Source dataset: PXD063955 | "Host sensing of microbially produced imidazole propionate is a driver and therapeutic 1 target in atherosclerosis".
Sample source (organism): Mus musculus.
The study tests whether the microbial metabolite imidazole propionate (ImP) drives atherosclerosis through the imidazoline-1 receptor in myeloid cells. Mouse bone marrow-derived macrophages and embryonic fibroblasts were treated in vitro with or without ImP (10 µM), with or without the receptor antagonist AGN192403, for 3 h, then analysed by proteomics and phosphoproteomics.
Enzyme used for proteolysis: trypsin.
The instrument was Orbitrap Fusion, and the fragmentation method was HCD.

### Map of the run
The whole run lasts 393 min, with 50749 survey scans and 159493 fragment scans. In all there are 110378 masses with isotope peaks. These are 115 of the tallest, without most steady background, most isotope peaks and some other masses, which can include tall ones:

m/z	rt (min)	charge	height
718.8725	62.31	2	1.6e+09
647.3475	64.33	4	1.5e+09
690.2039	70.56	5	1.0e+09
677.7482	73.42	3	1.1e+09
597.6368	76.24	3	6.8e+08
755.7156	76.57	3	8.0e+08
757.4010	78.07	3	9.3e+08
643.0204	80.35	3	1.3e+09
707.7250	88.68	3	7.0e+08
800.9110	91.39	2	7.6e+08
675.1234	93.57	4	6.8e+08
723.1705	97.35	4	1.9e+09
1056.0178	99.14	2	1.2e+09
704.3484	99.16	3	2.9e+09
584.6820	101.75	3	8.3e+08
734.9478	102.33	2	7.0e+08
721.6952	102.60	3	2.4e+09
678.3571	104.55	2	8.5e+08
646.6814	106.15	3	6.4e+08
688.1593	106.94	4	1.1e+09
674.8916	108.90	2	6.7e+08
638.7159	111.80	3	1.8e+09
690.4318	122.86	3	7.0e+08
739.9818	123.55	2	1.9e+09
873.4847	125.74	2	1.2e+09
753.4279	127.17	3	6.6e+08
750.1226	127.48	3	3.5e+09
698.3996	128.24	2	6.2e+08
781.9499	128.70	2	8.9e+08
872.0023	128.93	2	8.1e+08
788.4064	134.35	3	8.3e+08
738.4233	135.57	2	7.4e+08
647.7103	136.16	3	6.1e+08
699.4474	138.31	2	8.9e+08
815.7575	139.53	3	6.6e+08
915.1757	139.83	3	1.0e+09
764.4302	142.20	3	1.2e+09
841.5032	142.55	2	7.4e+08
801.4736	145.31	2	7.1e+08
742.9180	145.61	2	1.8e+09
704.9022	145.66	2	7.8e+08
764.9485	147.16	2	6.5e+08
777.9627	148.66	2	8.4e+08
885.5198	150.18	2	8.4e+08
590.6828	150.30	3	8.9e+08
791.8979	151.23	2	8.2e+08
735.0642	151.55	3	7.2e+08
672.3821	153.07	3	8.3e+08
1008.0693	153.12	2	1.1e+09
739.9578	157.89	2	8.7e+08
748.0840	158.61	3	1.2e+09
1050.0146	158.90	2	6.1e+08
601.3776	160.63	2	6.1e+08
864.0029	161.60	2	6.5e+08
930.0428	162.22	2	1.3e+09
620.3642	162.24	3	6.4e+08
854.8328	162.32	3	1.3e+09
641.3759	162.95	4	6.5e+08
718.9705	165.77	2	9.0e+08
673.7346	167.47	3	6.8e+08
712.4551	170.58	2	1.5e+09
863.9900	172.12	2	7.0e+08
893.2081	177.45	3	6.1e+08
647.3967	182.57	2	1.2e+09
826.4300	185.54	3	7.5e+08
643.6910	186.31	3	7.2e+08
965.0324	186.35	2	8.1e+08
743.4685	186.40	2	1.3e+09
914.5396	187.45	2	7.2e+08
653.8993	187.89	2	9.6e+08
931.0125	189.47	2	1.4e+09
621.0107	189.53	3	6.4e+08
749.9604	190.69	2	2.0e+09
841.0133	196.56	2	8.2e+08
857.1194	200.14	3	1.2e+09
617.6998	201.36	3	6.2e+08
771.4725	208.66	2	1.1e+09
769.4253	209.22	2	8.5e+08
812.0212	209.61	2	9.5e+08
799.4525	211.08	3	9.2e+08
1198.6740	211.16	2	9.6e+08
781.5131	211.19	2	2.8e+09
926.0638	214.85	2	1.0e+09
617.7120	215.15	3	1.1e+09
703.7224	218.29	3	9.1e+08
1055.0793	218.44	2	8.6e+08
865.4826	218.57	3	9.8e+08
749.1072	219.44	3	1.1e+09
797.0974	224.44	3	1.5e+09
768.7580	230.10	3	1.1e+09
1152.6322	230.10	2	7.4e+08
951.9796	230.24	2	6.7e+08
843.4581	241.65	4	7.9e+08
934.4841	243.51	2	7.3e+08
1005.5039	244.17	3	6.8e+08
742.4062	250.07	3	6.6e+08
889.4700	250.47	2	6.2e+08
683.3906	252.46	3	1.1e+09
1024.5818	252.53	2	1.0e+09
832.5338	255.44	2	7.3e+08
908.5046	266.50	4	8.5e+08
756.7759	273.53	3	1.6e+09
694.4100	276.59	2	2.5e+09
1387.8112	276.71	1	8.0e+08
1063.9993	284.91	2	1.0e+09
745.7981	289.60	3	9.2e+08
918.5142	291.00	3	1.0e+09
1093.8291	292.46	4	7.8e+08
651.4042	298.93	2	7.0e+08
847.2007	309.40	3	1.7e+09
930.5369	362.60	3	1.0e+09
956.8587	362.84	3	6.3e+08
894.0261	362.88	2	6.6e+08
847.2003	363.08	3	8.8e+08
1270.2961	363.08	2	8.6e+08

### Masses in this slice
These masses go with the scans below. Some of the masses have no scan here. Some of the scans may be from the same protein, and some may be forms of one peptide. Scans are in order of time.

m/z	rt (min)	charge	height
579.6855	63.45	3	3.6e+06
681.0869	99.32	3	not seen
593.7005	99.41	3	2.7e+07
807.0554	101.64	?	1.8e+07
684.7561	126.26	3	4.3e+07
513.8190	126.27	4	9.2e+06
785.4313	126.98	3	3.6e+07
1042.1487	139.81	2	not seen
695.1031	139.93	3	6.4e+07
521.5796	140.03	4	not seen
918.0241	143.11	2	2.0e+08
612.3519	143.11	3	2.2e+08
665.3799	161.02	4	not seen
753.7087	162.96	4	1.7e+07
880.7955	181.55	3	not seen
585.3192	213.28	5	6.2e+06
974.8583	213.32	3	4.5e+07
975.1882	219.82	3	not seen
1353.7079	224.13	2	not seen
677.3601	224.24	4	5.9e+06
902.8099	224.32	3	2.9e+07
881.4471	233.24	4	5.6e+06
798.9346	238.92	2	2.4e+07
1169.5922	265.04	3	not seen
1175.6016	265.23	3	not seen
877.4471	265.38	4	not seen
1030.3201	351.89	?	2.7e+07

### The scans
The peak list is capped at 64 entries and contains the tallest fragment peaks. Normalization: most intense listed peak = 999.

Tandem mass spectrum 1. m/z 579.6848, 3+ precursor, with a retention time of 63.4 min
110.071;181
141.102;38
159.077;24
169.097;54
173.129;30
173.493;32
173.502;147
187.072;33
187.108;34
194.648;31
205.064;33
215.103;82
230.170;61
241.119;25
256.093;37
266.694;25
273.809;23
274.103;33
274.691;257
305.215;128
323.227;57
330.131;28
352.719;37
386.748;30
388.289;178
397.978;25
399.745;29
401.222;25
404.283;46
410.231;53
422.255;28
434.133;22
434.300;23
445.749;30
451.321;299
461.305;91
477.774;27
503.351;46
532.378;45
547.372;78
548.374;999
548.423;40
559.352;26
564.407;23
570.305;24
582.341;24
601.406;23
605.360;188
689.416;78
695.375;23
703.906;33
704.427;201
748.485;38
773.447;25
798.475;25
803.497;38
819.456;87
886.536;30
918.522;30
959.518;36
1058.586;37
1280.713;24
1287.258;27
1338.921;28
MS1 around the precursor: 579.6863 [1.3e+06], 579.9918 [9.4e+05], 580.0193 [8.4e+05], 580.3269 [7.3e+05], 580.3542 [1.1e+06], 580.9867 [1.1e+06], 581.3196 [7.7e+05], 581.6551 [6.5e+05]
Annotated peaks: 451.321: y1, 548.374: y2, 274.691: y2++, 748.485: y4, 532.378: b2, 266.694: b2++, 704.427: b4, 352.719: b4++, 803.497: b5, 918.522: b6, 1058.586: b8-H2O, 159.077: internal-AS, 187.072: internal-DA, 187.108: internal-DV-CO, 215.103: internal-DV, 256.093: internal-DAS-H2O, 274.103: internal-DAS, 330.131: internal-DVD, 605.360: internal-K[+304.2071]GD, 305.215: whole tag
Likeliest peptide: VK[+304.2071]GDVDASLPK[+304.2071]
Conf.: secure
From: AHNAK nucleoprotein (Ahnak, E9Q616)

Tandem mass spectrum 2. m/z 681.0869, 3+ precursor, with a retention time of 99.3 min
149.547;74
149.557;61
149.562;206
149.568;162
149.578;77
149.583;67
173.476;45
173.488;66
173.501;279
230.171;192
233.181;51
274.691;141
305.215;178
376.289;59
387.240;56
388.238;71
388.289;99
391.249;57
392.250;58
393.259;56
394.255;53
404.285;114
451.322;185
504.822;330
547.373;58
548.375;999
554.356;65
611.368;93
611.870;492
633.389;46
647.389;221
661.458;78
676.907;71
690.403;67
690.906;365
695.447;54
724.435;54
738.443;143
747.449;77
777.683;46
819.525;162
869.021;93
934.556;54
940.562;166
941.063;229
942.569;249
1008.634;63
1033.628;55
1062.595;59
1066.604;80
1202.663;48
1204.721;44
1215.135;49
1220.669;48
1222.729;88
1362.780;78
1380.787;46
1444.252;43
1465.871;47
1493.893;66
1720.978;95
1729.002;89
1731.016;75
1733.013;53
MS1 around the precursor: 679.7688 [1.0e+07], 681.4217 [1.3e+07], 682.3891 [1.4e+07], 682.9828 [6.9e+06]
Compared with scan 1, the neutral mass is about 304.21 Da heavier. The peaks in common include scan 1's y1, y2 and y2++. Shifted by that mass, divided by the ion's charge: scan 1's b4 to 1008.634, b4++ to 504.822, b6 to 1222.729.
Annotated peaks: 451.322: y1, 548.375: y2, 274.691: y2++, 661.458: y3, 819.525: y5, 934.556: y6, 1033.628: y7, 404.285: b1, 1008.634: b4, 504.822: b4++, 554.356: b5++, 1222.729: b6, 611.870: b6++, 647.389: b7++, 690.906: b8++, 1493.893: b9, 747.449: b9++, 1204.721: b6-H2O, 1362.780: b8-H2O, 738.443: b9-H2O++, 376.289: a1, 305.215: whole tag
Likeliest peptide: [+304.2071]-VK[+304.2071]GDVDASLPK[+304.2071]
Conf.: secure
From: AHNAK nucleoprotein (Ahnak, E9Q616)

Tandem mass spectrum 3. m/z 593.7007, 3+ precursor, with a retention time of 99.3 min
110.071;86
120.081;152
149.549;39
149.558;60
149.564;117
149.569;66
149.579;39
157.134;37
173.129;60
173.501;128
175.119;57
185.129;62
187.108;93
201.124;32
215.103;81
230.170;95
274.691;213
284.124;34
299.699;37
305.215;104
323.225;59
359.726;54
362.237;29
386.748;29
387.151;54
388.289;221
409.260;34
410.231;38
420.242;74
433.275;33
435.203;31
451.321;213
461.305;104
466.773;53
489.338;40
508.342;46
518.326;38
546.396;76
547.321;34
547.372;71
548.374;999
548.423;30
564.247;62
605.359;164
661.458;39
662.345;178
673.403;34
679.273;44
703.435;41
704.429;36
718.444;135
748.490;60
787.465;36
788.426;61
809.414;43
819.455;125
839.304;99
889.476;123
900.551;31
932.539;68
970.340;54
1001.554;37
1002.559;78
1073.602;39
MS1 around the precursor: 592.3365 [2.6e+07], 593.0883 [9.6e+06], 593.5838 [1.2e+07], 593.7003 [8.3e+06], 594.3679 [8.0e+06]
Annotated peaks: 451.321: y1, 548.374: y2, 274.691: y2++, 661.458: y3, 748.490: y4, 546.396: b2, 718.444: b4, 359.726: b4++, 409.260: b5++, 932.539: b6, 466.773: b6++, 387.151: internal-GDVD, 605.359: internal-K[+304.2071]GD, 704.429: internal-K[+304.2071]GDV, 305.215: whole tag
Likeliest peptide: LK[+304.2071]GDVDVSLPK[+304.2071]
Conf.: secure
From: AHNAK nucleoprotein (Ahnak, E9Q616)

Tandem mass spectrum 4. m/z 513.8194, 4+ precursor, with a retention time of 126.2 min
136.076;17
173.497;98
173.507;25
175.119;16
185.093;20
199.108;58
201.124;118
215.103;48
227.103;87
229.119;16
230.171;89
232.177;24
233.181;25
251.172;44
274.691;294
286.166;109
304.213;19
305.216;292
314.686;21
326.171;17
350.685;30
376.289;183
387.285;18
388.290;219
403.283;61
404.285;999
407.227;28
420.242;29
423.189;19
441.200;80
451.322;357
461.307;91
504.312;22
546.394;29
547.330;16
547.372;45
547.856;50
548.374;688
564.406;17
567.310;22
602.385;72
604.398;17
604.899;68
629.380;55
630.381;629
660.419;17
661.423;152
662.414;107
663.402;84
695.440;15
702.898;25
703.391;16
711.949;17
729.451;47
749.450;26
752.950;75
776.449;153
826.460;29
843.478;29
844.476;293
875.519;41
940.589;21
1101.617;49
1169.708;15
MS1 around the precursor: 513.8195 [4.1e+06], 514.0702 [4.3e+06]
Annotated peaks: 451.322: y1, 548.374: y2, 274.691: y2++, 663.402: y3, 604.899: y5++, 662.414: y6++, 711.949: y7++, 404.285: b1, 630.381: b3, 729.451: b4, 844.476: b5, 695.440: b7++, 752.950: b8++, 826.460: b5-H2O, 376.289: a1, 602.385: a3, 199.108: internal-PE-CO, 201.124: internal-EV-CO, 215.103: internal-VD, 227.103: internal-PE, 229.119: internal-EV, 326.171: internal-PEV, 441.200: internal-PEVD, 546.394: internal-IK[+304.2071], 661.423: internal-DIK[+304.2071], 776.449: internal-DIK[+304.2071]D, 305.216: whole tag
Likeliest peptide: [+304.2071]-VPEVDIK[+304.2071]DPK[+304.2071]
Conf.: secure
From: AHNAK nucleoprotein (Ahnak, E9Q616)

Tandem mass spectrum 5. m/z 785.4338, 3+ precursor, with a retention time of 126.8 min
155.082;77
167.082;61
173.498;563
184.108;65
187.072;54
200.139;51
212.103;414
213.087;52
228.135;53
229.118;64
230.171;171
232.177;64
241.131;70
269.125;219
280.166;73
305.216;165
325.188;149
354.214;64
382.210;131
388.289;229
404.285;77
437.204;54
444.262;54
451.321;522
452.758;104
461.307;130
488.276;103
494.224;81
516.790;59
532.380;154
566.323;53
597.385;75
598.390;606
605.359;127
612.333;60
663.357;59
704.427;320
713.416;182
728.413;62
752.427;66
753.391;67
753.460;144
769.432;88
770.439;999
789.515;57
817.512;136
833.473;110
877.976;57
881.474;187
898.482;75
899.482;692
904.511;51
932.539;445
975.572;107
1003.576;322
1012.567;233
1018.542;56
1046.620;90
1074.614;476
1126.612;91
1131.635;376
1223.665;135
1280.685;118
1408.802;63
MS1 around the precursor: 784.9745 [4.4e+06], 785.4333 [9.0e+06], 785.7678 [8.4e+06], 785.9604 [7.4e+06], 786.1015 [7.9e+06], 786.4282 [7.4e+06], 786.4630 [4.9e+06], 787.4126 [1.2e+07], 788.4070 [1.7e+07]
Annotated peaks: 451.321: y1, 598.390: y2, 713.416: y3, 770.439: y4, 899.482: y5, 1012.567: y6, 1126.612: y7, 1223.665: y8, 612.333: y8++, 1280.685: y9, 532.380: b2, 704.427: b4, 817.512: b5, 932.539: b6, 1003.576: b7, 1074.614: b8, 1131.635: b9, 566.323: b9++, 728.413: b12++, 752.427: y4-H2O, 881.474: y5-H2O, 663.357: b11-NH3++, 789.515: a5, 1046.620: a8, 155.082: internal-GP, 184.108: internal-PN-CO, 187.072: internal-DA, 200.139: internal-NL-CO, 212.103: internal-PN, 228.135: internal-NL, 229.118: internal-DL, 269.125: internal-GPN, 325.188: internal-PNL, 382.210: internal-GPNL, 605.359: internal-K[+304.2071]GD, 305.216: whole tag
Likeliest peptide: VK[+304.2071]GDLDAAGPNLEGDFK[+304.2071]
Conf.: secure
From: AHNAK nucleoprotein (Ahnak, E9Q616)

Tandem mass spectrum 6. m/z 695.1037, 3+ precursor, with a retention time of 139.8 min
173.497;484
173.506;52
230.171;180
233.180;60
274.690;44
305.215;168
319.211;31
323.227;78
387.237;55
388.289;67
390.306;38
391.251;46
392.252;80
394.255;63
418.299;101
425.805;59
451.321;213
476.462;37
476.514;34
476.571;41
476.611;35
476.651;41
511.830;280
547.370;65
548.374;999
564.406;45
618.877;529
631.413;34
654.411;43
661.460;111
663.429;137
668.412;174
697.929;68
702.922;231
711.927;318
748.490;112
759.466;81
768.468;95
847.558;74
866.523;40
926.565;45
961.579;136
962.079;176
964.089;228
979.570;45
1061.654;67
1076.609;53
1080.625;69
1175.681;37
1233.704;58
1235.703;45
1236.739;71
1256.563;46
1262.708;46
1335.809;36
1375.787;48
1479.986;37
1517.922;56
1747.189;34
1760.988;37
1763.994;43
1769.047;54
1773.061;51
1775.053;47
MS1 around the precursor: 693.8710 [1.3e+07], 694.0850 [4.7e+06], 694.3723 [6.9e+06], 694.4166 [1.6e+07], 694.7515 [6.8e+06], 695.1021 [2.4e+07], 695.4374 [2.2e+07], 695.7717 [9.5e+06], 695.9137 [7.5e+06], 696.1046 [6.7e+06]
Against scan 3, the neutral mass is about 304.21 Da heavier. The peaks in common include scan 3's y1, y2, y2++, y3 and y4. Moved by the same mass, divided by the ion's charge: that scan's b4++ to 511.830, b6 to 1236.739, b6++ to 618.877.
Annotated peaks: 451.321: y1, 548.374: y2, 274.690: y2++, 661.460: y3, 748.490: y4, 847.558: y5, 1061.654: y7, 1233.704: y9, 418.299: b1, 425.805: b2++, 511.830: b4++, 1236.739: b6, 618.877: b6++, 1335.809: b7, 668.412: b7++, 711.927: b8++, 768.468: b9++, 702.922: b8-H2O++, 1517.922: b9-H2O, 759.466: b9-H2O++, 390.306: a1, 305.215: whole tag
Likeliest peptide: [+304.2071]-LK[+304.2071]GDVDVSLPK[+304.2071]
Conf.: secure
From: AHNAK nucleoprotein (Ahnak, E9Q616)

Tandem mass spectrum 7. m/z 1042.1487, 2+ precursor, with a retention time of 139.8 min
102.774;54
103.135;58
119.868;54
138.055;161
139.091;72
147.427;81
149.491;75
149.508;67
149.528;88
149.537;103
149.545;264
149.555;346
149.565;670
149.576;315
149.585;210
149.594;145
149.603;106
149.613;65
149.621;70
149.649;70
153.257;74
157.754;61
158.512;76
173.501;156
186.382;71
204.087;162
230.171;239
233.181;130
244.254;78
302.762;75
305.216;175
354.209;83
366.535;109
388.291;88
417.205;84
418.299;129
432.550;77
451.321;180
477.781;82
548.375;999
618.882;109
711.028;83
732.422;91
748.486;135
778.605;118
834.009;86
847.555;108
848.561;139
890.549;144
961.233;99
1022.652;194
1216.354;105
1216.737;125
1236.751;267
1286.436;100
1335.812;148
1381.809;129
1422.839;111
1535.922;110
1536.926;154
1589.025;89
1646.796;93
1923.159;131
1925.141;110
Same neutral mass as scan 6, in a different charge state and at about the same time. Shared peaks include scan 6's b1, b6, b6++, b7, y1, y2, y4 and y5.
Annotated peaks: 451.321: y1, 548.375: y2, 748.486: y4, 847.555: y5, 418.299: b1, 1022.652: b4, 1236.751: b6, 618.882: b6++, 1335.812: b7, 1422.839: b8, 1535.922: b9, 305.216: whole tag, 1536.926: b9 13C
Likeliest peptide: [+304.2071]-LK[+304.2071]GDVDVSLPK[+304.2071]
Conf.: secure
From: AHNAK nucleoprotein (Ahnak, E9Q616)

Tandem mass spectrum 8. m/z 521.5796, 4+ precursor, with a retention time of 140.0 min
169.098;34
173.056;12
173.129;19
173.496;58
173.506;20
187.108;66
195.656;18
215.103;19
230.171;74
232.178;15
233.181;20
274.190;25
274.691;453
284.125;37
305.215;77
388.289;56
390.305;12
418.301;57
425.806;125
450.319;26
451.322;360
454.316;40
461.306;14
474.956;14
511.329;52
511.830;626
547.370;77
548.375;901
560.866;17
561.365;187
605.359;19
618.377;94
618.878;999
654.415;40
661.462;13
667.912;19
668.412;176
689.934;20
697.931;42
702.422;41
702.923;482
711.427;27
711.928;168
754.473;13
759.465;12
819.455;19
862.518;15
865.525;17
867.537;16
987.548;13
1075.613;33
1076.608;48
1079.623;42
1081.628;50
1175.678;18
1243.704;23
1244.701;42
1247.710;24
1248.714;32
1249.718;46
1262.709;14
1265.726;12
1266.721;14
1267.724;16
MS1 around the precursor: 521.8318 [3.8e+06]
Same neutral mass as scan 6, in a different charge state and at about the same time. Recurring here: that scan's b4++, b6++, b7++, b8++, y1, y2, y2++ and y3.
Annotated peaks: 451.322: y1, 548.375: y2, 274.691: y2++, 661.462: y3, 418.301: b1, 425.806: b2++, 454.316: b3++, 511.830: b4++, 561.365: b5++, 618.878: b6++, 668.412: b7++, 711.928: b8++, 702.923: b8-H2O++, 759.465: b9-H2O++, 390.305: a1, 169.098: internal-VS-H2O, 173.056: internal-GD, 187.108: internal-VS, 215.103: internal-DV, 605.359: internal-K[+304.2071]GD, 305.215: whole tag
Likeliest peptide: [+304.2071]-LK[+304.2071]GDVDVSLPK[+304.2071]
Conf.: secure
From: AHNAK nucleoprotein (Ahnak, E9Q616)

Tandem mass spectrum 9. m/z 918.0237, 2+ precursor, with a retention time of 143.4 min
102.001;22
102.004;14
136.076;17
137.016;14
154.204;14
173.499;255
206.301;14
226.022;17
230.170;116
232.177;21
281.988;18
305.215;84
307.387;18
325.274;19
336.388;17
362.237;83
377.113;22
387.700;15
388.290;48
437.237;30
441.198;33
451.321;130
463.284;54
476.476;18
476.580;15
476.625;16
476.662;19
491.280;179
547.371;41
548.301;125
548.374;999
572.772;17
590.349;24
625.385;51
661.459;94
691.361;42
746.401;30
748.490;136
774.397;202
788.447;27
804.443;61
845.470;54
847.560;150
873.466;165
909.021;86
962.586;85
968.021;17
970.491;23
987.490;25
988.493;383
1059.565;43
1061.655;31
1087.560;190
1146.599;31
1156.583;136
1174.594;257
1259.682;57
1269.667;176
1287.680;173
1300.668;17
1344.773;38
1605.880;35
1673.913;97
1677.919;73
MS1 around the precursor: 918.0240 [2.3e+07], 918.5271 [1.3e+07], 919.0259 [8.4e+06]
Annotated peaks: 451.321: y1, 548.374: y2, 661.459: y3, 748.490: y4, 847.560: y5, 962.586: y6, 1061.655: y7, 1344.773: y10, 362.237: b1, 491.280: b2, 548.301: b3, 774.397: b5, 873.466: b6, 988.493: b7, 1087.560: b8, 1174.594: b9, 1287.680: b10, 970.491: b7-H2O, 1156.583: b9-H2O, 1269.667: b10-H2O, 463.284: a2, 746.401: a5, 845.470: a6, 1059.565: a8, 1146.599: a9, 1259.682: a10, 909.021: parent-H2O++, 441.198: internal-PEVD, 305.215: whole tag
Likeliest peptide: [+304.2071]-GEGPEVDVSLPK[+304.2071]
Conf.: secure
From: AHNAK nucleoprotein (Ahnak, E9Q616)

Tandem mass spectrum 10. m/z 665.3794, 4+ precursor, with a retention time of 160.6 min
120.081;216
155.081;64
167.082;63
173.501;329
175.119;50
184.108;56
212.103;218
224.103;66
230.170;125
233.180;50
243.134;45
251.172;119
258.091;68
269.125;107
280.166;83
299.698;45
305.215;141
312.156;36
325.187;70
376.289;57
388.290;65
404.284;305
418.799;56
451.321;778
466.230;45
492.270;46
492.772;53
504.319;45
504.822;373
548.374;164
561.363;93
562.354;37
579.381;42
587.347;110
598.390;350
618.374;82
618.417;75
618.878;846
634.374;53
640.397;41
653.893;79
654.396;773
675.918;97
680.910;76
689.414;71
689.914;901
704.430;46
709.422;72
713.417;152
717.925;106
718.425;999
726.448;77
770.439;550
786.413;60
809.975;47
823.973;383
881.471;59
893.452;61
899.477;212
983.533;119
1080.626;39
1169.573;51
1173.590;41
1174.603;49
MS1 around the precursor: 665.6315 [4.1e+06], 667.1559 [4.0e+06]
Compared with scan 5, this peptide measures about 304.21 Da heavier. Shared peaks include scan 5's y1, y2, y3, y4 and y5. Moved by the same mass, divided by the ion's charge: scan 5's b9++ to 718.425.
Annotated peaks: 451.321: y1, 598.390: y2, 299.698: y2++, 713.417: y3, 770.439: y4, 899.477: y5, 404.284: b1, 418.799: b2++, 504.822: b4++, 561.363: b5++, 618.878: b6++, 654.396: b7++, 689.914: b8++, 718.425: b9++, 823.973: b11++, 881.471: y5-H2O, 680.910: b8-H2O++, 709.422: b9-H2O++, 376.289: a1, 155.081: internal-GP, 184.108: internal-PN-CO, 212.103: internal-PN, 243.134: internal-LE, 269.125: internal-GPN, 325.187: internal-PNL, 120.081: immonium F, 305.215: whole tag
Likeliest peptide: [+304.2071]-VK[+304.2071]GDLDAAGPNLEGDFK[+304.2071]
Conf.: secure
From: AHNAK nucleoprotein (Ahnak, E9Q616)

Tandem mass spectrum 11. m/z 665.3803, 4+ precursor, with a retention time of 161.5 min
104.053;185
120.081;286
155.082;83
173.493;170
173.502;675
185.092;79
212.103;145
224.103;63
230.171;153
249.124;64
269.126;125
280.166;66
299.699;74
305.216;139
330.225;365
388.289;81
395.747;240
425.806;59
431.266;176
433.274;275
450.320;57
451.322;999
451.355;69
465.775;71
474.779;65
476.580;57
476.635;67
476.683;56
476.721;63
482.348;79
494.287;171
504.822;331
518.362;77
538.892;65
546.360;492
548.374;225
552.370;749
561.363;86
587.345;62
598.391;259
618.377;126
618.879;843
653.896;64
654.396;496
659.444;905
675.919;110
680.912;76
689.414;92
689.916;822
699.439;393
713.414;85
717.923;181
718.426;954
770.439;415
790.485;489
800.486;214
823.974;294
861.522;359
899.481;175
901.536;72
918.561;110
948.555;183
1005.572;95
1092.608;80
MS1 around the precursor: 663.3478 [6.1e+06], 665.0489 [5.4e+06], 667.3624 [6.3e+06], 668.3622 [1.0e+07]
The same precursor as scan 10. The peaks in common include scan 10's b9++, b11++, y1, y2, y2++, y3, y4 and y5.
Annotated peaks: 451.322: y1, 598.391: y2, 299.699: y2++, 713.414: y3, 770.439: y4, 899.481: y5, 504.822: b4++, 561.363: b5++, 618.879: b6++, 654.396: b7++, 689.916: b8++, 718.426: b9++, 823.974: b11++, 680.912: b8-H2O++, 155.082: internal-GP, 212.103: internal-PN, 269.126: internal-GPN, 120.081: immonium F, 305.216: whole tag
Likeliest peptide: [+304.2071]-VK[+304.2071]GDLDAAGPNLEGDFK[+304.2071]
Conf.: secure
From: AHNAK nucleoprotein (Ahnak, E9Q616)

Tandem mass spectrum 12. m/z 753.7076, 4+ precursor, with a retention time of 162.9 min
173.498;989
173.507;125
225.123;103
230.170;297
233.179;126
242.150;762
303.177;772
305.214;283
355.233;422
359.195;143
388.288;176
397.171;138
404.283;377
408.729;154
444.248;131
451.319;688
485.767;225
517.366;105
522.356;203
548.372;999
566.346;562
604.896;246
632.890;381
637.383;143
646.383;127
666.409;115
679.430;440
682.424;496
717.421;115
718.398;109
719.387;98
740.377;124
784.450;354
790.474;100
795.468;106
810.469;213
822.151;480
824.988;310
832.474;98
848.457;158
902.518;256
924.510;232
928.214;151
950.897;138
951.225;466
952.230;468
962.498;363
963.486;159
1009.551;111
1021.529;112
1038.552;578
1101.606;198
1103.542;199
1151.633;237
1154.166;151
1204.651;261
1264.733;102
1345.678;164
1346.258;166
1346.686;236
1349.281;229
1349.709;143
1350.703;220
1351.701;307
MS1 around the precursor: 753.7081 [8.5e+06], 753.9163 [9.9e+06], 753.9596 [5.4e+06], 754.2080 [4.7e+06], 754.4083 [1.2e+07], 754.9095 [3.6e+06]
Against scan 4, this peptide measures about 959.55 Da heavier. The peaks in common include scan 4's b1, y1, y2 and y5++.
Annotated peaks: 451.319: y1, 548.372: y2, 604.896: y5++, 824.988: y9++, 404.283: b1, 719.387: b4, 832.474: b5, 632.890: b6++, 682.424: b7++, 795.468: b9++, 902.518: b11++, 822.151: b14+++, 305.214: whole tag
Likeliest peptide: [+304.2071]-VEGEIK[+304.2071]VPEVDIK[+304.2071]DPK[+304.2071]
Conf.: secure
From: AHNAK nucleoprotein (Ahnak, E9Q616)

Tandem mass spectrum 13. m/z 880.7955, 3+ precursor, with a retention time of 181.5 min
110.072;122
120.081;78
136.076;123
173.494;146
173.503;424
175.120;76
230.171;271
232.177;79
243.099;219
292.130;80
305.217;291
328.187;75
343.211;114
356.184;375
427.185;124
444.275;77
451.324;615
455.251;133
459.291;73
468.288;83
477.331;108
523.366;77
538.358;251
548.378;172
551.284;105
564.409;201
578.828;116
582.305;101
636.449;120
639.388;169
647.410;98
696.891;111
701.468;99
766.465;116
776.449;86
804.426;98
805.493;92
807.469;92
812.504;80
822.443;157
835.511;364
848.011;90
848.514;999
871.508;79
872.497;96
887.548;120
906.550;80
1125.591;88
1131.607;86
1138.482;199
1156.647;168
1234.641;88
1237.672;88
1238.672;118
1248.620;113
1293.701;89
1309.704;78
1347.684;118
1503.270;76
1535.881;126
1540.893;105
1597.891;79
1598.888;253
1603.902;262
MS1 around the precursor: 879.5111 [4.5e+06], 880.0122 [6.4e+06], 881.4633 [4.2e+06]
Annotated peaks: 451.324: y1, 564.409: y2, 701.468: y3, 887.548: y4, 444.275: y4++, 1156.647: y7, 578.828: y7++, 1293.701: y8, 696.891: y9++, 551.284: b2, 822.443: b5, 1248.620: b9, 1347.684: b10, 804.426: b5-H2O, 427.185: internal-PDVD, 110.072: immonium H, 305.217: whole tag
Likeliest peptide: [+304.2071]-MDISAPDVDVHGPDWHLK[+304.2071]
Conf.: secure
From: AHNAK nucleoprotein (Ahnak, E9Q616)

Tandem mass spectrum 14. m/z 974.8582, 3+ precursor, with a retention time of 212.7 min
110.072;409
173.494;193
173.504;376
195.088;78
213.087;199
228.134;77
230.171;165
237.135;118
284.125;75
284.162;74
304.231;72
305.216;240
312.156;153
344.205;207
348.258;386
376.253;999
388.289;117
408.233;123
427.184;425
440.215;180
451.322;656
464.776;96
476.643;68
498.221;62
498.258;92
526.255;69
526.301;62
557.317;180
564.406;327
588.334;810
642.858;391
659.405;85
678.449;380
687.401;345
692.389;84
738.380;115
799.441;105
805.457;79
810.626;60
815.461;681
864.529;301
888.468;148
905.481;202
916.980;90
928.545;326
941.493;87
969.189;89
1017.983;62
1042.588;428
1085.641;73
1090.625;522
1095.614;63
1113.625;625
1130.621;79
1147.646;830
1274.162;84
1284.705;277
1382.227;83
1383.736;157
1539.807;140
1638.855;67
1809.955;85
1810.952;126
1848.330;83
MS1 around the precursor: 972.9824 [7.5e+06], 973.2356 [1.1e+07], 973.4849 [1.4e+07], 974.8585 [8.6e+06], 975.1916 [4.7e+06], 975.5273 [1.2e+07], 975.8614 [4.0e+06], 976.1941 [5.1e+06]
Annotated peaks: 451.322: y1, 564.406: y2, 678.449: y3, 864.529: y4, 1090.625: y6, 1147.646: y7, 1284.705: y8, 642.858: y8++, 692.389: y9++, 799.441: y11++, 1809.955: y13, 905.481: y13++, 1274.162: y20++, 376.253: b1, 588.334: b3, 687.401: b4, 815.461: b5, 928.545: b6, 1042.588: b7, 1113.625: b8, 1539.807: b12, 888.468: b14++, 916.980: b15++, 1130.621: y7-NH3, 1095.614: b8-H2O, 348.258: a1, 659.405: a4, 969.189: parent-NH3+++, 195.088: internal-HG, 213.087: internal-PD, 228.134: internal-VQ, 237.135: internal-VH, 284.125: internal-APD, 312.156: internal-PDV, 427.184: internal-PDVD, 440.215: internal-PDVQ, 526.255: internal-PDVDV, 110.072: immonium H, 305.216: whole tag, 1810.952: y13 13C
Likeliest peptide: [+304.2071]-APDVQLNAPDVDVHGPEWNLK[+304.2071]
Conf.: secure
From: AHNAK nucleoprotein (Ahnak, E9Q616)

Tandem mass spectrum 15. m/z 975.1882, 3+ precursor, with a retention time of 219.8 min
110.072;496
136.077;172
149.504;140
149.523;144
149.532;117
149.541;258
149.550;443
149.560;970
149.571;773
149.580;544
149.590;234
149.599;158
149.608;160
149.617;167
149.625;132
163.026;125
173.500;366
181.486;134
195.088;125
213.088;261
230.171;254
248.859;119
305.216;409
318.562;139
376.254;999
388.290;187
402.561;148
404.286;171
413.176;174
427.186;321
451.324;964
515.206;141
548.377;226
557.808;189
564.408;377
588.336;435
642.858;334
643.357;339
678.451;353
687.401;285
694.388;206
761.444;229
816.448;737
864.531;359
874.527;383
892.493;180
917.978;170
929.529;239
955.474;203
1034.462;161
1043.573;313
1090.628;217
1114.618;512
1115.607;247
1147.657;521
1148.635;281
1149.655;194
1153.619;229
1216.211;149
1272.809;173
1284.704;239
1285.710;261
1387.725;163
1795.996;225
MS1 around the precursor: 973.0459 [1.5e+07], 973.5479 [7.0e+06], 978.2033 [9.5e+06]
Against scan 14, the neutral mass is about 0.99 Da heavier. The peaks in common include that scan's y1, y2, y3, y4, y6, y7, y8 and y8++. Moved by the same mass: scan 14's b5 to 816.448, b6 to 929.529, b7 to 1043.573, b8 to 1114.618.
Annotated peaks: 451.324: y1, 564.408: y2, 678.451: y3, 864.531: y4, 1090.628: y6, 1147.657: y7, 1284.704: y8, 642.858: y8++, 376.254: b1, 588.336: b3, 687.401: b4, 816.448: b5, 929.529: b6, 1043.573: b7, 1114.618: b8, 427.186: internal-PDVD, 110.072: immonium H, 305.216: whole tag, 643.357: y8++ 13C, 1285.710: y8 13C
Likeliest peptide: [+304.2071]-APDVQ[+0.9840]LNAPDVDVHGPEWNLK[+304.2071]
Conf.: secure
From: AHNAK nucleoprotein (Ahnak, E9Q616)

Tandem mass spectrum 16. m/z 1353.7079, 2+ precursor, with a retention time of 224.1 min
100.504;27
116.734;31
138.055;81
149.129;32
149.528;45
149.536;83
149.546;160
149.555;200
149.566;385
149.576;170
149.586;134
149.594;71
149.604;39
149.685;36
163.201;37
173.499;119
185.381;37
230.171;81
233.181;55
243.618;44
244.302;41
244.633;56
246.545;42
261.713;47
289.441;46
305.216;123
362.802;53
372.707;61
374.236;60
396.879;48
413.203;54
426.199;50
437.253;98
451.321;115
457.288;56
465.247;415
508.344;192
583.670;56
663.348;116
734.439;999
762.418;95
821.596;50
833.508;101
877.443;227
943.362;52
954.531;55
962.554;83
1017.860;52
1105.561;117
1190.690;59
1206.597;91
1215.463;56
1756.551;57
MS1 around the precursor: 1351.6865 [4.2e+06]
Annotated peaks: 451.321: y1, 508.344: y2, 734.439: y4, 833.508: y5, 962.554: y6, 465.247: b1, 663.348: b3, 762.418: b4, 877.443: b5, 1105.561: b7, 1206.597: b8, 437.253: a1, 413.203: internal-PTVD, 426.199: internal-PDVN, 305.216: whole tag
Likeliest peptide: [+304.2071]-C[+57.0215]PTVDIDTPDVNIEVPEGK[+304.2071]
Conf.: secure
From: AHNAK nucleoprotein (Ahnak, E9Q616)

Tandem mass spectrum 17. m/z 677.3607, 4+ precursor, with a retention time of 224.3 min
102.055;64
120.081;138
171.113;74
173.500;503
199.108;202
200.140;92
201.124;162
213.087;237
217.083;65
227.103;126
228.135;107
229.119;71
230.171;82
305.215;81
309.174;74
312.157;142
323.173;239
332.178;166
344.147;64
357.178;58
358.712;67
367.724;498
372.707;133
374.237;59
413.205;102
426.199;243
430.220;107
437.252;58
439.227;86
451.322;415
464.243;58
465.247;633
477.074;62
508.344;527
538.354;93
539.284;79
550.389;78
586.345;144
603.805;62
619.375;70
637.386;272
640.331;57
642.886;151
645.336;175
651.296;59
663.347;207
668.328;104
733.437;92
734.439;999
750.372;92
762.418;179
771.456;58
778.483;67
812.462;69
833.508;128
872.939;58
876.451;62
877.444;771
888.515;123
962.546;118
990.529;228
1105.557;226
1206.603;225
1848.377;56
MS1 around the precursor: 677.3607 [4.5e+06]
The same neutral mass as scan 16, at another charge and at about the same time. Recurring here: scan 16's b5, b7, b8, y1, y2, y4, y5 and y6.
Annotated peaks: 451.322: y1, 508.344: y2, 637.386: y3, 734.439: y4, 367.724: y4++, 833.508: y5, 962.546: y6, 465.247: b1, 663.347: b3, 762.418: b4, 877.444: b5, 990.529: b6, 1105.557: b7, 1206.603: b8, 619.375: y3-H2O, 645.336: b3-H2O, 437.252: a1, 171.113: internal-PT-CO, 199.108: internal-PT, 200.140: internal-NI-CO, 201.124: internal-TV, 213.087: internal-PD, 217.083: internal-DT, 227.103: internal-PE, 228.135: internal-NI, 229.119: internal-DI, 312.157: internal-PDV, 344.147: internal-DID, 357.178: internal-NIE, 413.205: internal-PTVD, 426.199: internal-PDVN, 539.284: internal-PDVNI, 668.328: internal-PDVNIE, 102.055: immonium E, 305.215: whole tag
Likeliest peptide: [+304.2071]-C[+57.0215]PTVDIDTPDVNIEVPEGK[+304.2071]
Conf.: secure
From: AHNAK nucleoprotein (Ahnak, E9Q616)

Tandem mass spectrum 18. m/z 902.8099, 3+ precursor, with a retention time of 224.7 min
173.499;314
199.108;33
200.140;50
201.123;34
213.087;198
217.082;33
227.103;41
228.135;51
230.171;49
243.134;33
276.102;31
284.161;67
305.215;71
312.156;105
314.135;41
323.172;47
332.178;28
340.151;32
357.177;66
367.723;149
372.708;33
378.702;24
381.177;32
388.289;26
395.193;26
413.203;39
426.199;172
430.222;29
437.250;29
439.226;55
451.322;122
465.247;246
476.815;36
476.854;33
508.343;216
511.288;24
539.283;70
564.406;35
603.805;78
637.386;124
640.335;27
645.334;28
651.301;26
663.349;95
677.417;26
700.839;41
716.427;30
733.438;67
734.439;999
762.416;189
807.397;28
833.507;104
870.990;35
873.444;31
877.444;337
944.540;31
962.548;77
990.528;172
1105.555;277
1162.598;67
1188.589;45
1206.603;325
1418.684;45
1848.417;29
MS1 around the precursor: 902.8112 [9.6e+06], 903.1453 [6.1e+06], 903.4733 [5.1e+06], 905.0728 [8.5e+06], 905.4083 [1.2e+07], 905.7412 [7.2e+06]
The same neutral mass as scan 17, at another charge and at about the same time. Shared peaks include that scan's b8, y1, y2, y3, y4, y4++, y5 and y6.
Annotated peaks: 451.322: y1, 508.343: y2, 637.386: y3, 734.439: y4, 367.723: y4++, 833.507: y5, 962.548: y6, 465.247: b1, 663.349: b3, 762.416: b4, 877.444: b5, 990.528: b6, 1105.555: b7, 1206.603: b8, 1418.684: b10, 716.427: y4-H2O, 944.540: y6-H2O, 645.334: b3-H2O, 1188.589: b8-H2O, 437.250: a1, 199.108: internal-PT, 200.140: internal-NI-CO, 201.123: internal-TV, 213.087: internal-PD, 217.082: internal-DT, 227.103: internal-PE, 228.135: internal-NI, 243.134: internal-IE, 312.156: internal-PDV, 314.135: internal-DTP, 357.177: internal-NIE, 413.203: internal-PTVD, 426.199: internal-PDVN, 539.283: internal-PDVNI, 305.215: whole tag
Likeliest peptide: [+304.2071]-C[+57.0215]PTVDIDTPDVNIEVPEGK[+304.2071]
Conf.: secure
From: AHNAK nucleoprotein (Ahnak, E9Q616)

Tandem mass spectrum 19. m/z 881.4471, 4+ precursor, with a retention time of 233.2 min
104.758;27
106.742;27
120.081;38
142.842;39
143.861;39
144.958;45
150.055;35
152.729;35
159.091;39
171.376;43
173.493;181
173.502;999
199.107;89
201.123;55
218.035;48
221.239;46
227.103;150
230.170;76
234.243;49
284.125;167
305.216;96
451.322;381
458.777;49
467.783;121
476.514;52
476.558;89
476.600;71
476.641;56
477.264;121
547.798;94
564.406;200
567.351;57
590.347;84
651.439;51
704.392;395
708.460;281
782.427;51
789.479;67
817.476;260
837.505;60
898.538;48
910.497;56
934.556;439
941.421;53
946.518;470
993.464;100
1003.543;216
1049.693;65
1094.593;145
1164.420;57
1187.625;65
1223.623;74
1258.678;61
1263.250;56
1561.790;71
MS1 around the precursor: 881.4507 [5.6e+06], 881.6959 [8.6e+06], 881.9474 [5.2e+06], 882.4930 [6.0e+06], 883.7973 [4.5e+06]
Annotated peaks: 451.322: y1, 564.406: y2, 651.439: y3, 708.460: y4, 837.505: y5, 934.556: y6, 467.783: y6++, 1094.593: y7, 547.798: y7++, 1223.623: y8, 477.264: b2, 590.347: b3, 704.392: b4, 817.476: b5, 946.518: b6, 1003.543: b7, 1187.625: b9, 1561.790: b12, 458.777: y6-H2O++, 789.479: a5, 199.107: internal-PE-CO, 201.123: internal-SL, 227.103: internal-PE, 284.125: internal-EGP, 305.216: whole tag
Likeliest peptide: [+304.2071]-GDINIEGPSM[+15.9949]NIEGPELNVEC[+57.0215]PEGSLK[+304.2071]
Conf.: secure
From: AHNAK nucleoprotein (Ahnak, E9Q616)

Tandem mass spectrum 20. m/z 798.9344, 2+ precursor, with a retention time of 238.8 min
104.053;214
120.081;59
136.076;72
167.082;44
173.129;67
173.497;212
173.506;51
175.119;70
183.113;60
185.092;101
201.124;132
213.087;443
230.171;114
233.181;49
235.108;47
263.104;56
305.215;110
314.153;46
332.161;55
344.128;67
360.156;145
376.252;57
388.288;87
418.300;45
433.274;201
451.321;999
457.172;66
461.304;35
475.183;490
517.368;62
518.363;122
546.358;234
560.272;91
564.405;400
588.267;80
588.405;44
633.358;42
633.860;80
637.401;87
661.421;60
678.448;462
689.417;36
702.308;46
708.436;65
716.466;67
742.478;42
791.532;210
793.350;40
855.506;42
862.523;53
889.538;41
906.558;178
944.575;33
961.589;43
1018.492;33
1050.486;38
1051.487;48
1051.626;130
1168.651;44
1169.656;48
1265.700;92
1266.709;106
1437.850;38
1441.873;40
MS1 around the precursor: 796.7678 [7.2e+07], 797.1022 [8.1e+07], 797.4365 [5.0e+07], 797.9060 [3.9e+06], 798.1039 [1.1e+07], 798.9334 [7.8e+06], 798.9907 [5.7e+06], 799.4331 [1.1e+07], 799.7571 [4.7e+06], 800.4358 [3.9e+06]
Annotated peaks: 451.321: y1, 564.405: y2, 678.448: y3, 791.532: y4, 906.558: y5, 1168.651: y7, 1265.700: y8, 633.358: y8++, 201.124: b2, 332.161: b3, 661.421: y3-NH3, 889.538: y5-NH3, 183.113: b2-H2O, 314.153: b3-H2O, 173.129: a2, 185.092: internal-PD-CO, 213.087: internal-PD, 235.108: internal-DF-CO, 263.104: internal-DF, 344.128: internal-MPD, 360.156: internal-PDF, 475.183: internal-PDFD, 588.267: internal-PDFDL, 702.308: internal-PDFDLN, 104.053: immonium M, 120.081: immonium F, 305.215: whole tag, 1169.656: y7 13C, 1266.709: y8 13C
Likeliest peptide: ISMPDFDLNLK[+304.2071]
Conf.: secure
From: AHNAK nucleoprotein (Ahnak, E9Q616)

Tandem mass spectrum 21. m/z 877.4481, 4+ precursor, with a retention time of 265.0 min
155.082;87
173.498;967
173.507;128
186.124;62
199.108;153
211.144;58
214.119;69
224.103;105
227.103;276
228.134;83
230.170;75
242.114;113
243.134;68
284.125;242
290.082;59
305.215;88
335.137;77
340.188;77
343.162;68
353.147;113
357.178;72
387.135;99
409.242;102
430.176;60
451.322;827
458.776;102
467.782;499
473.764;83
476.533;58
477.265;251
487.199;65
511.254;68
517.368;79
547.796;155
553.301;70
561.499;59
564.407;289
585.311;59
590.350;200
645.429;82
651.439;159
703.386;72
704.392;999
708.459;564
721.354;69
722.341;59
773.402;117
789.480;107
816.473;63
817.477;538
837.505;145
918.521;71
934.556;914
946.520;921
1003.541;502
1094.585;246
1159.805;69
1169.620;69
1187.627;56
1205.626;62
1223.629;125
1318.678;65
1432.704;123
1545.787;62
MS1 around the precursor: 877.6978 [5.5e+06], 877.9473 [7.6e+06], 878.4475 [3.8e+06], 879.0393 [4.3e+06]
Against scan 19, this peptide measures about 16.00 Da lighter. Shared peaks include scan 19's y3, y4, y5, y6, y6++, y7, y7++ and y8. Shifted by that mass: scan 19's b12 to 1545.787.
Annotated peaks: 451.322: y1, 564.407: y2, 651.439: y3, 708.459: y4, 837.505: y5, 934.556: y6, 467.782: y6++, 1094.585: y7, 547.796: y7++, 1223.629: y8, 477.265: b2, 590.350: b3, 704.392: b4, 817.477: b5, 946.520: b6, 1003.541: b7, 1187.627: b9, 1318.678: b10, 1432.704: b11, 1545.787: b12, 458.776: y6-H2O++, 1205.626: y8-H2O, 1169.620: b9-H2O, 789.480: a5, 918.521: a6, 155.082: internal-GP, 186.124: internal-NV-CO, 199.108: internal-PE-CO, 214.119: internal-NV, 224.103: internal-GPS-H2O, 227.103: internal-PE, 228.134: internal-IN, 242.114: internal-GPS, 243.134: internal-IE, 284.125: internal-EGP, 290.082: internal-EC[+57.0215], 340.188: internal-PEL, 343.162: internal-DIN, 357.178: internal-NIE, 387.135: internal-EC[+57.0215]P, 430.176: internal-PSMN, 553.301: internal-PELNV, 305.215: whole tag
Likeliest peptide: [+304.2071]-GDINIEGPSMNIEGPELNVEC[+57.0215]PEGSLK[+304.2071]
Conf.: secure
From: AHNAK nucleoprotein (Ahnak, E9Q616)

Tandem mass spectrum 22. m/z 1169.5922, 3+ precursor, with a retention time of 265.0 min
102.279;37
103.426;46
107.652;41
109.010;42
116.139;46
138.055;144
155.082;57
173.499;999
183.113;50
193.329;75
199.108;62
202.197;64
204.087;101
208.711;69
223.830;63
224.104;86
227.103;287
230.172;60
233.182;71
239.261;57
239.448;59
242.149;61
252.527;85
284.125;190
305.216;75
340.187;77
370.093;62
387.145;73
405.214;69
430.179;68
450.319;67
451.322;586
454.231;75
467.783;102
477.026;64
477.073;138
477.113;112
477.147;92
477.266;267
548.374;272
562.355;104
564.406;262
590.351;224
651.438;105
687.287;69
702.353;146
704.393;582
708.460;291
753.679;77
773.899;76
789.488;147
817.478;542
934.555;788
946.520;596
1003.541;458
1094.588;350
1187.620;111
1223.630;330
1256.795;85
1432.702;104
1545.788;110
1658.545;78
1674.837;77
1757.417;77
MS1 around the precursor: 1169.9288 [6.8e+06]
Same neutral mass as scan 21, at another charge and at about the same time. The peaks in common include scan 21's y1, y2, y3, y4, y6, y6++, y7 and y8.
Annotated peaks: 451.322: y1, 564.406: y2, 651.438: y3, 708.460: y4, 934.555: y6, 467.783: y6++, 1094.588: y7, 1223.630: y8, 477.266: b2, 590.351: b3, 704.393: b4, 817.478: b5, 946.520: b6, 1003.541: b7, 1187.620: b9, 1432.702: b11, 1545.788: b12, 1674.837: b13, 562.355: a3, 155.082: internal-GP, 199.108: internal-PE-CO, 227.103: internal-PE, 284.125: internal-EGP, 340.187: internal-PEL, 430.179: internal-PSMN, 454.231: internal-PELN, 305.216: whole tag
Likeliest peptide: [+304.2071]-GDINIEGPSMNIEGPELNVEC[+57.0215]PEGSLK[+304.2071]
Conf.: secure
From: AHNAK nucleoprotein (Ahnak, E9Q616)

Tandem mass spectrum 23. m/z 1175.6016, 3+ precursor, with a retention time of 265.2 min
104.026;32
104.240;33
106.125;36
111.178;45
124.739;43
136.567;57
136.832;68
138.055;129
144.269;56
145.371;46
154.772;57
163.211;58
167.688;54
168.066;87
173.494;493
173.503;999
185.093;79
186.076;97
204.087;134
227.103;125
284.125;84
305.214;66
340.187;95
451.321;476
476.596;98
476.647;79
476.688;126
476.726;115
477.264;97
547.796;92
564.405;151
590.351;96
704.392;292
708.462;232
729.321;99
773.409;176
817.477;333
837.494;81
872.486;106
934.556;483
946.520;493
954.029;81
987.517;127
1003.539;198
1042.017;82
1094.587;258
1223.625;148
Annotated peaks: 451.321: y1, 564.405: y2, 708.462: y4, 934.556: y6, 1094.587: y7, 547.796: y7++, 1223.625: y8, 477.264: b2, 590.351: b3, 704.392: b4, 817.477: b5, 946.520: b6, 1003.539: b7, 185.093: internal-PS, 227.103: internal-PE, 284.125: internal-EGP, 340.187: internal-PEL, 305.214: whole tag
Likeliest peptide: [+304.2071]-GDINIEGPSM[+15.9949]NIEGPELNVEC[+57.0215]PEGSLK[+304.2071] at M+2
Conf.: favoured
Alternative assignments: [+304.2071]-GDINIEGPSMNIEGP[+15.9949]ELNVEC[+57.0215]PEGSLK[+304.2071] at M+2 (outside chance)
From: AHNAK nucleoprotein (Ahnak, E9Q616), if the peptide is right

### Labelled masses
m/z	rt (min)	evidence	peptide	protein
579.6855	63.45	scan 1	VK[+304.2071]GDVDASLPK[+304.2071]	Ahnak
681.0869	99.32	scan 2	[+304.2071]-VK[+304.2071]GDVDASLPK[+304.2071]	Ahnak
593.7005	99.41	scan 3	LK[+304.2071]GDVDVSLPK[+304.2071]	Ahnak
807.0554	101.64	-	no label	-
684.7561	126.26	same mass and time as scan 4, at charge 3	[+304.2071]-VPEVDIK[+304.2071]DPK[+304.2071]	Ahnak
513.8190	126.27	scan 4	[+304.2071]-VPEVDIK[+304.2071]DPK[+304.2071]	Ahnak
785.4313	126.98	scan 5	VK[+304.2071]GDLDAAGPNLEGDFK[+304.2071]	Ahnak
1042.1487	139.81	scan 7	[+304.2071]-LK[+304.2071]GDVDVSLPK[+304.2071]	Ahnak
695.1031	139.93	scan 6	[+304.2071]-LK[+304.2071]GDVDVSLPK[+304.2071]	Ahnak
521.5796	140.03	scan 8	[+304.2071]-LK[+304.2071]GDVDVSLPK[+304.2071]	Ahnak
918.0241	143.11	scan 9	[+304.2071]-GEGPEVDVSLPK[+304.2071]	Ahnak
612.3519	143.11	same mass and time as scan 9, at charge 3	[+304.2071]-GEGPEVDVSLPK[+304.2071]	Ahnak
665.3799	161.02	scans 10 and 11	[+304.2071]-VK[+304.2071]GDLDAAGPNLEGDFK[+304.2071]	Ahnak
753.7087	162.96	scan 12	[+304.2071]-VEGEIK[+304.2071]VPEVDIK[+304.2071]DPK[+304.2071]	Ahnak
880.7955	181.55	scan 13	[+304.2071]-MDISAPDVDVHGPDWHLK[+304.2071]	Ahnak
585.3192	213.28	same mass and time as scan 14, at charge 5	[+304.2071]-APDVQLNAPDVDVHGPEWNLK[+304.2071]	Ahnak
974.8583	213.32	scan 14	[+304.2071]-APDVQLNAPDVDVHGPEWNLK[+304.2071]	Ahnak
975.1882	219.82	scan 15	[+304.2071]-APDVQ[+0.9840]LNAPDVDVHGPEWNLK[+304.2071]	Ahnak
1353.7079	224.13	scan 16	[+304.2071]-C[+57.0215]PTVDIDTPDVNIEVPEGK[+304.2071]	Ahnak
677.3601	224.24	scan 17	[+304.2071]-C[+57.0215]PTVDIDTPDVNIEVPEGK[+304.2071]	Ahnak
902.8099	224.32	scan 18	[+304.2071]-C[+57.0215]PTVDIDTPDVNIEVPEGK[+304.2071]	Ahnak
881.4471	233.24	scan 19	[+304.2071]-GDINIEGPSM[+15.9949]NIEGPELNVEC[+57.0215]PEGSLK[+304.2071]	Ahnak
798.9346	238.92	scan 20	ISMPDFDLNLK[+304.2071]	Ahnak
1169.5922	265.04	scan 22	[+304.2071]-GDINIEGPSMNIEGPELNVEC[+57.0215]PEGSLK[+304.2071]	Ahnak
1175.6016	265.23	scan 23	[+304.2071]-GDINIEGPSM[+15.9949]NIEGPELNVEC[+57.0215]PEGSLK[+304.2071] at M+2 (uncertain)	Ahnak, if the peptide is right
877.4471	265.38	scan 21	[+304.2071]-GDINIEGPSMNIEGPELNVEC[+57.0215]PEGSLK[+304.2071]	Ahnak
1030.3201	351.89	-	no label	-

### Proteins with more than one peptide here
- Scans 1, 2, 3, 4, 5, 6, 7, 8, 9, 10, 11, 12, 13, 14, 15, 16, 17, 18, 19, 20, 21 and 22: 11 peptides of AHNAK nucleoprotein (Ahnak, E9Q616). These scans cover residues 3157-3173, 3181-3201, 3229-3255, 3345-3356, 3552-3567, 3948-3965, 4049-4059, 4177-4187, 4201-4219 and 4237-4247 of its 5656 residues. Scan 23 may belong here too.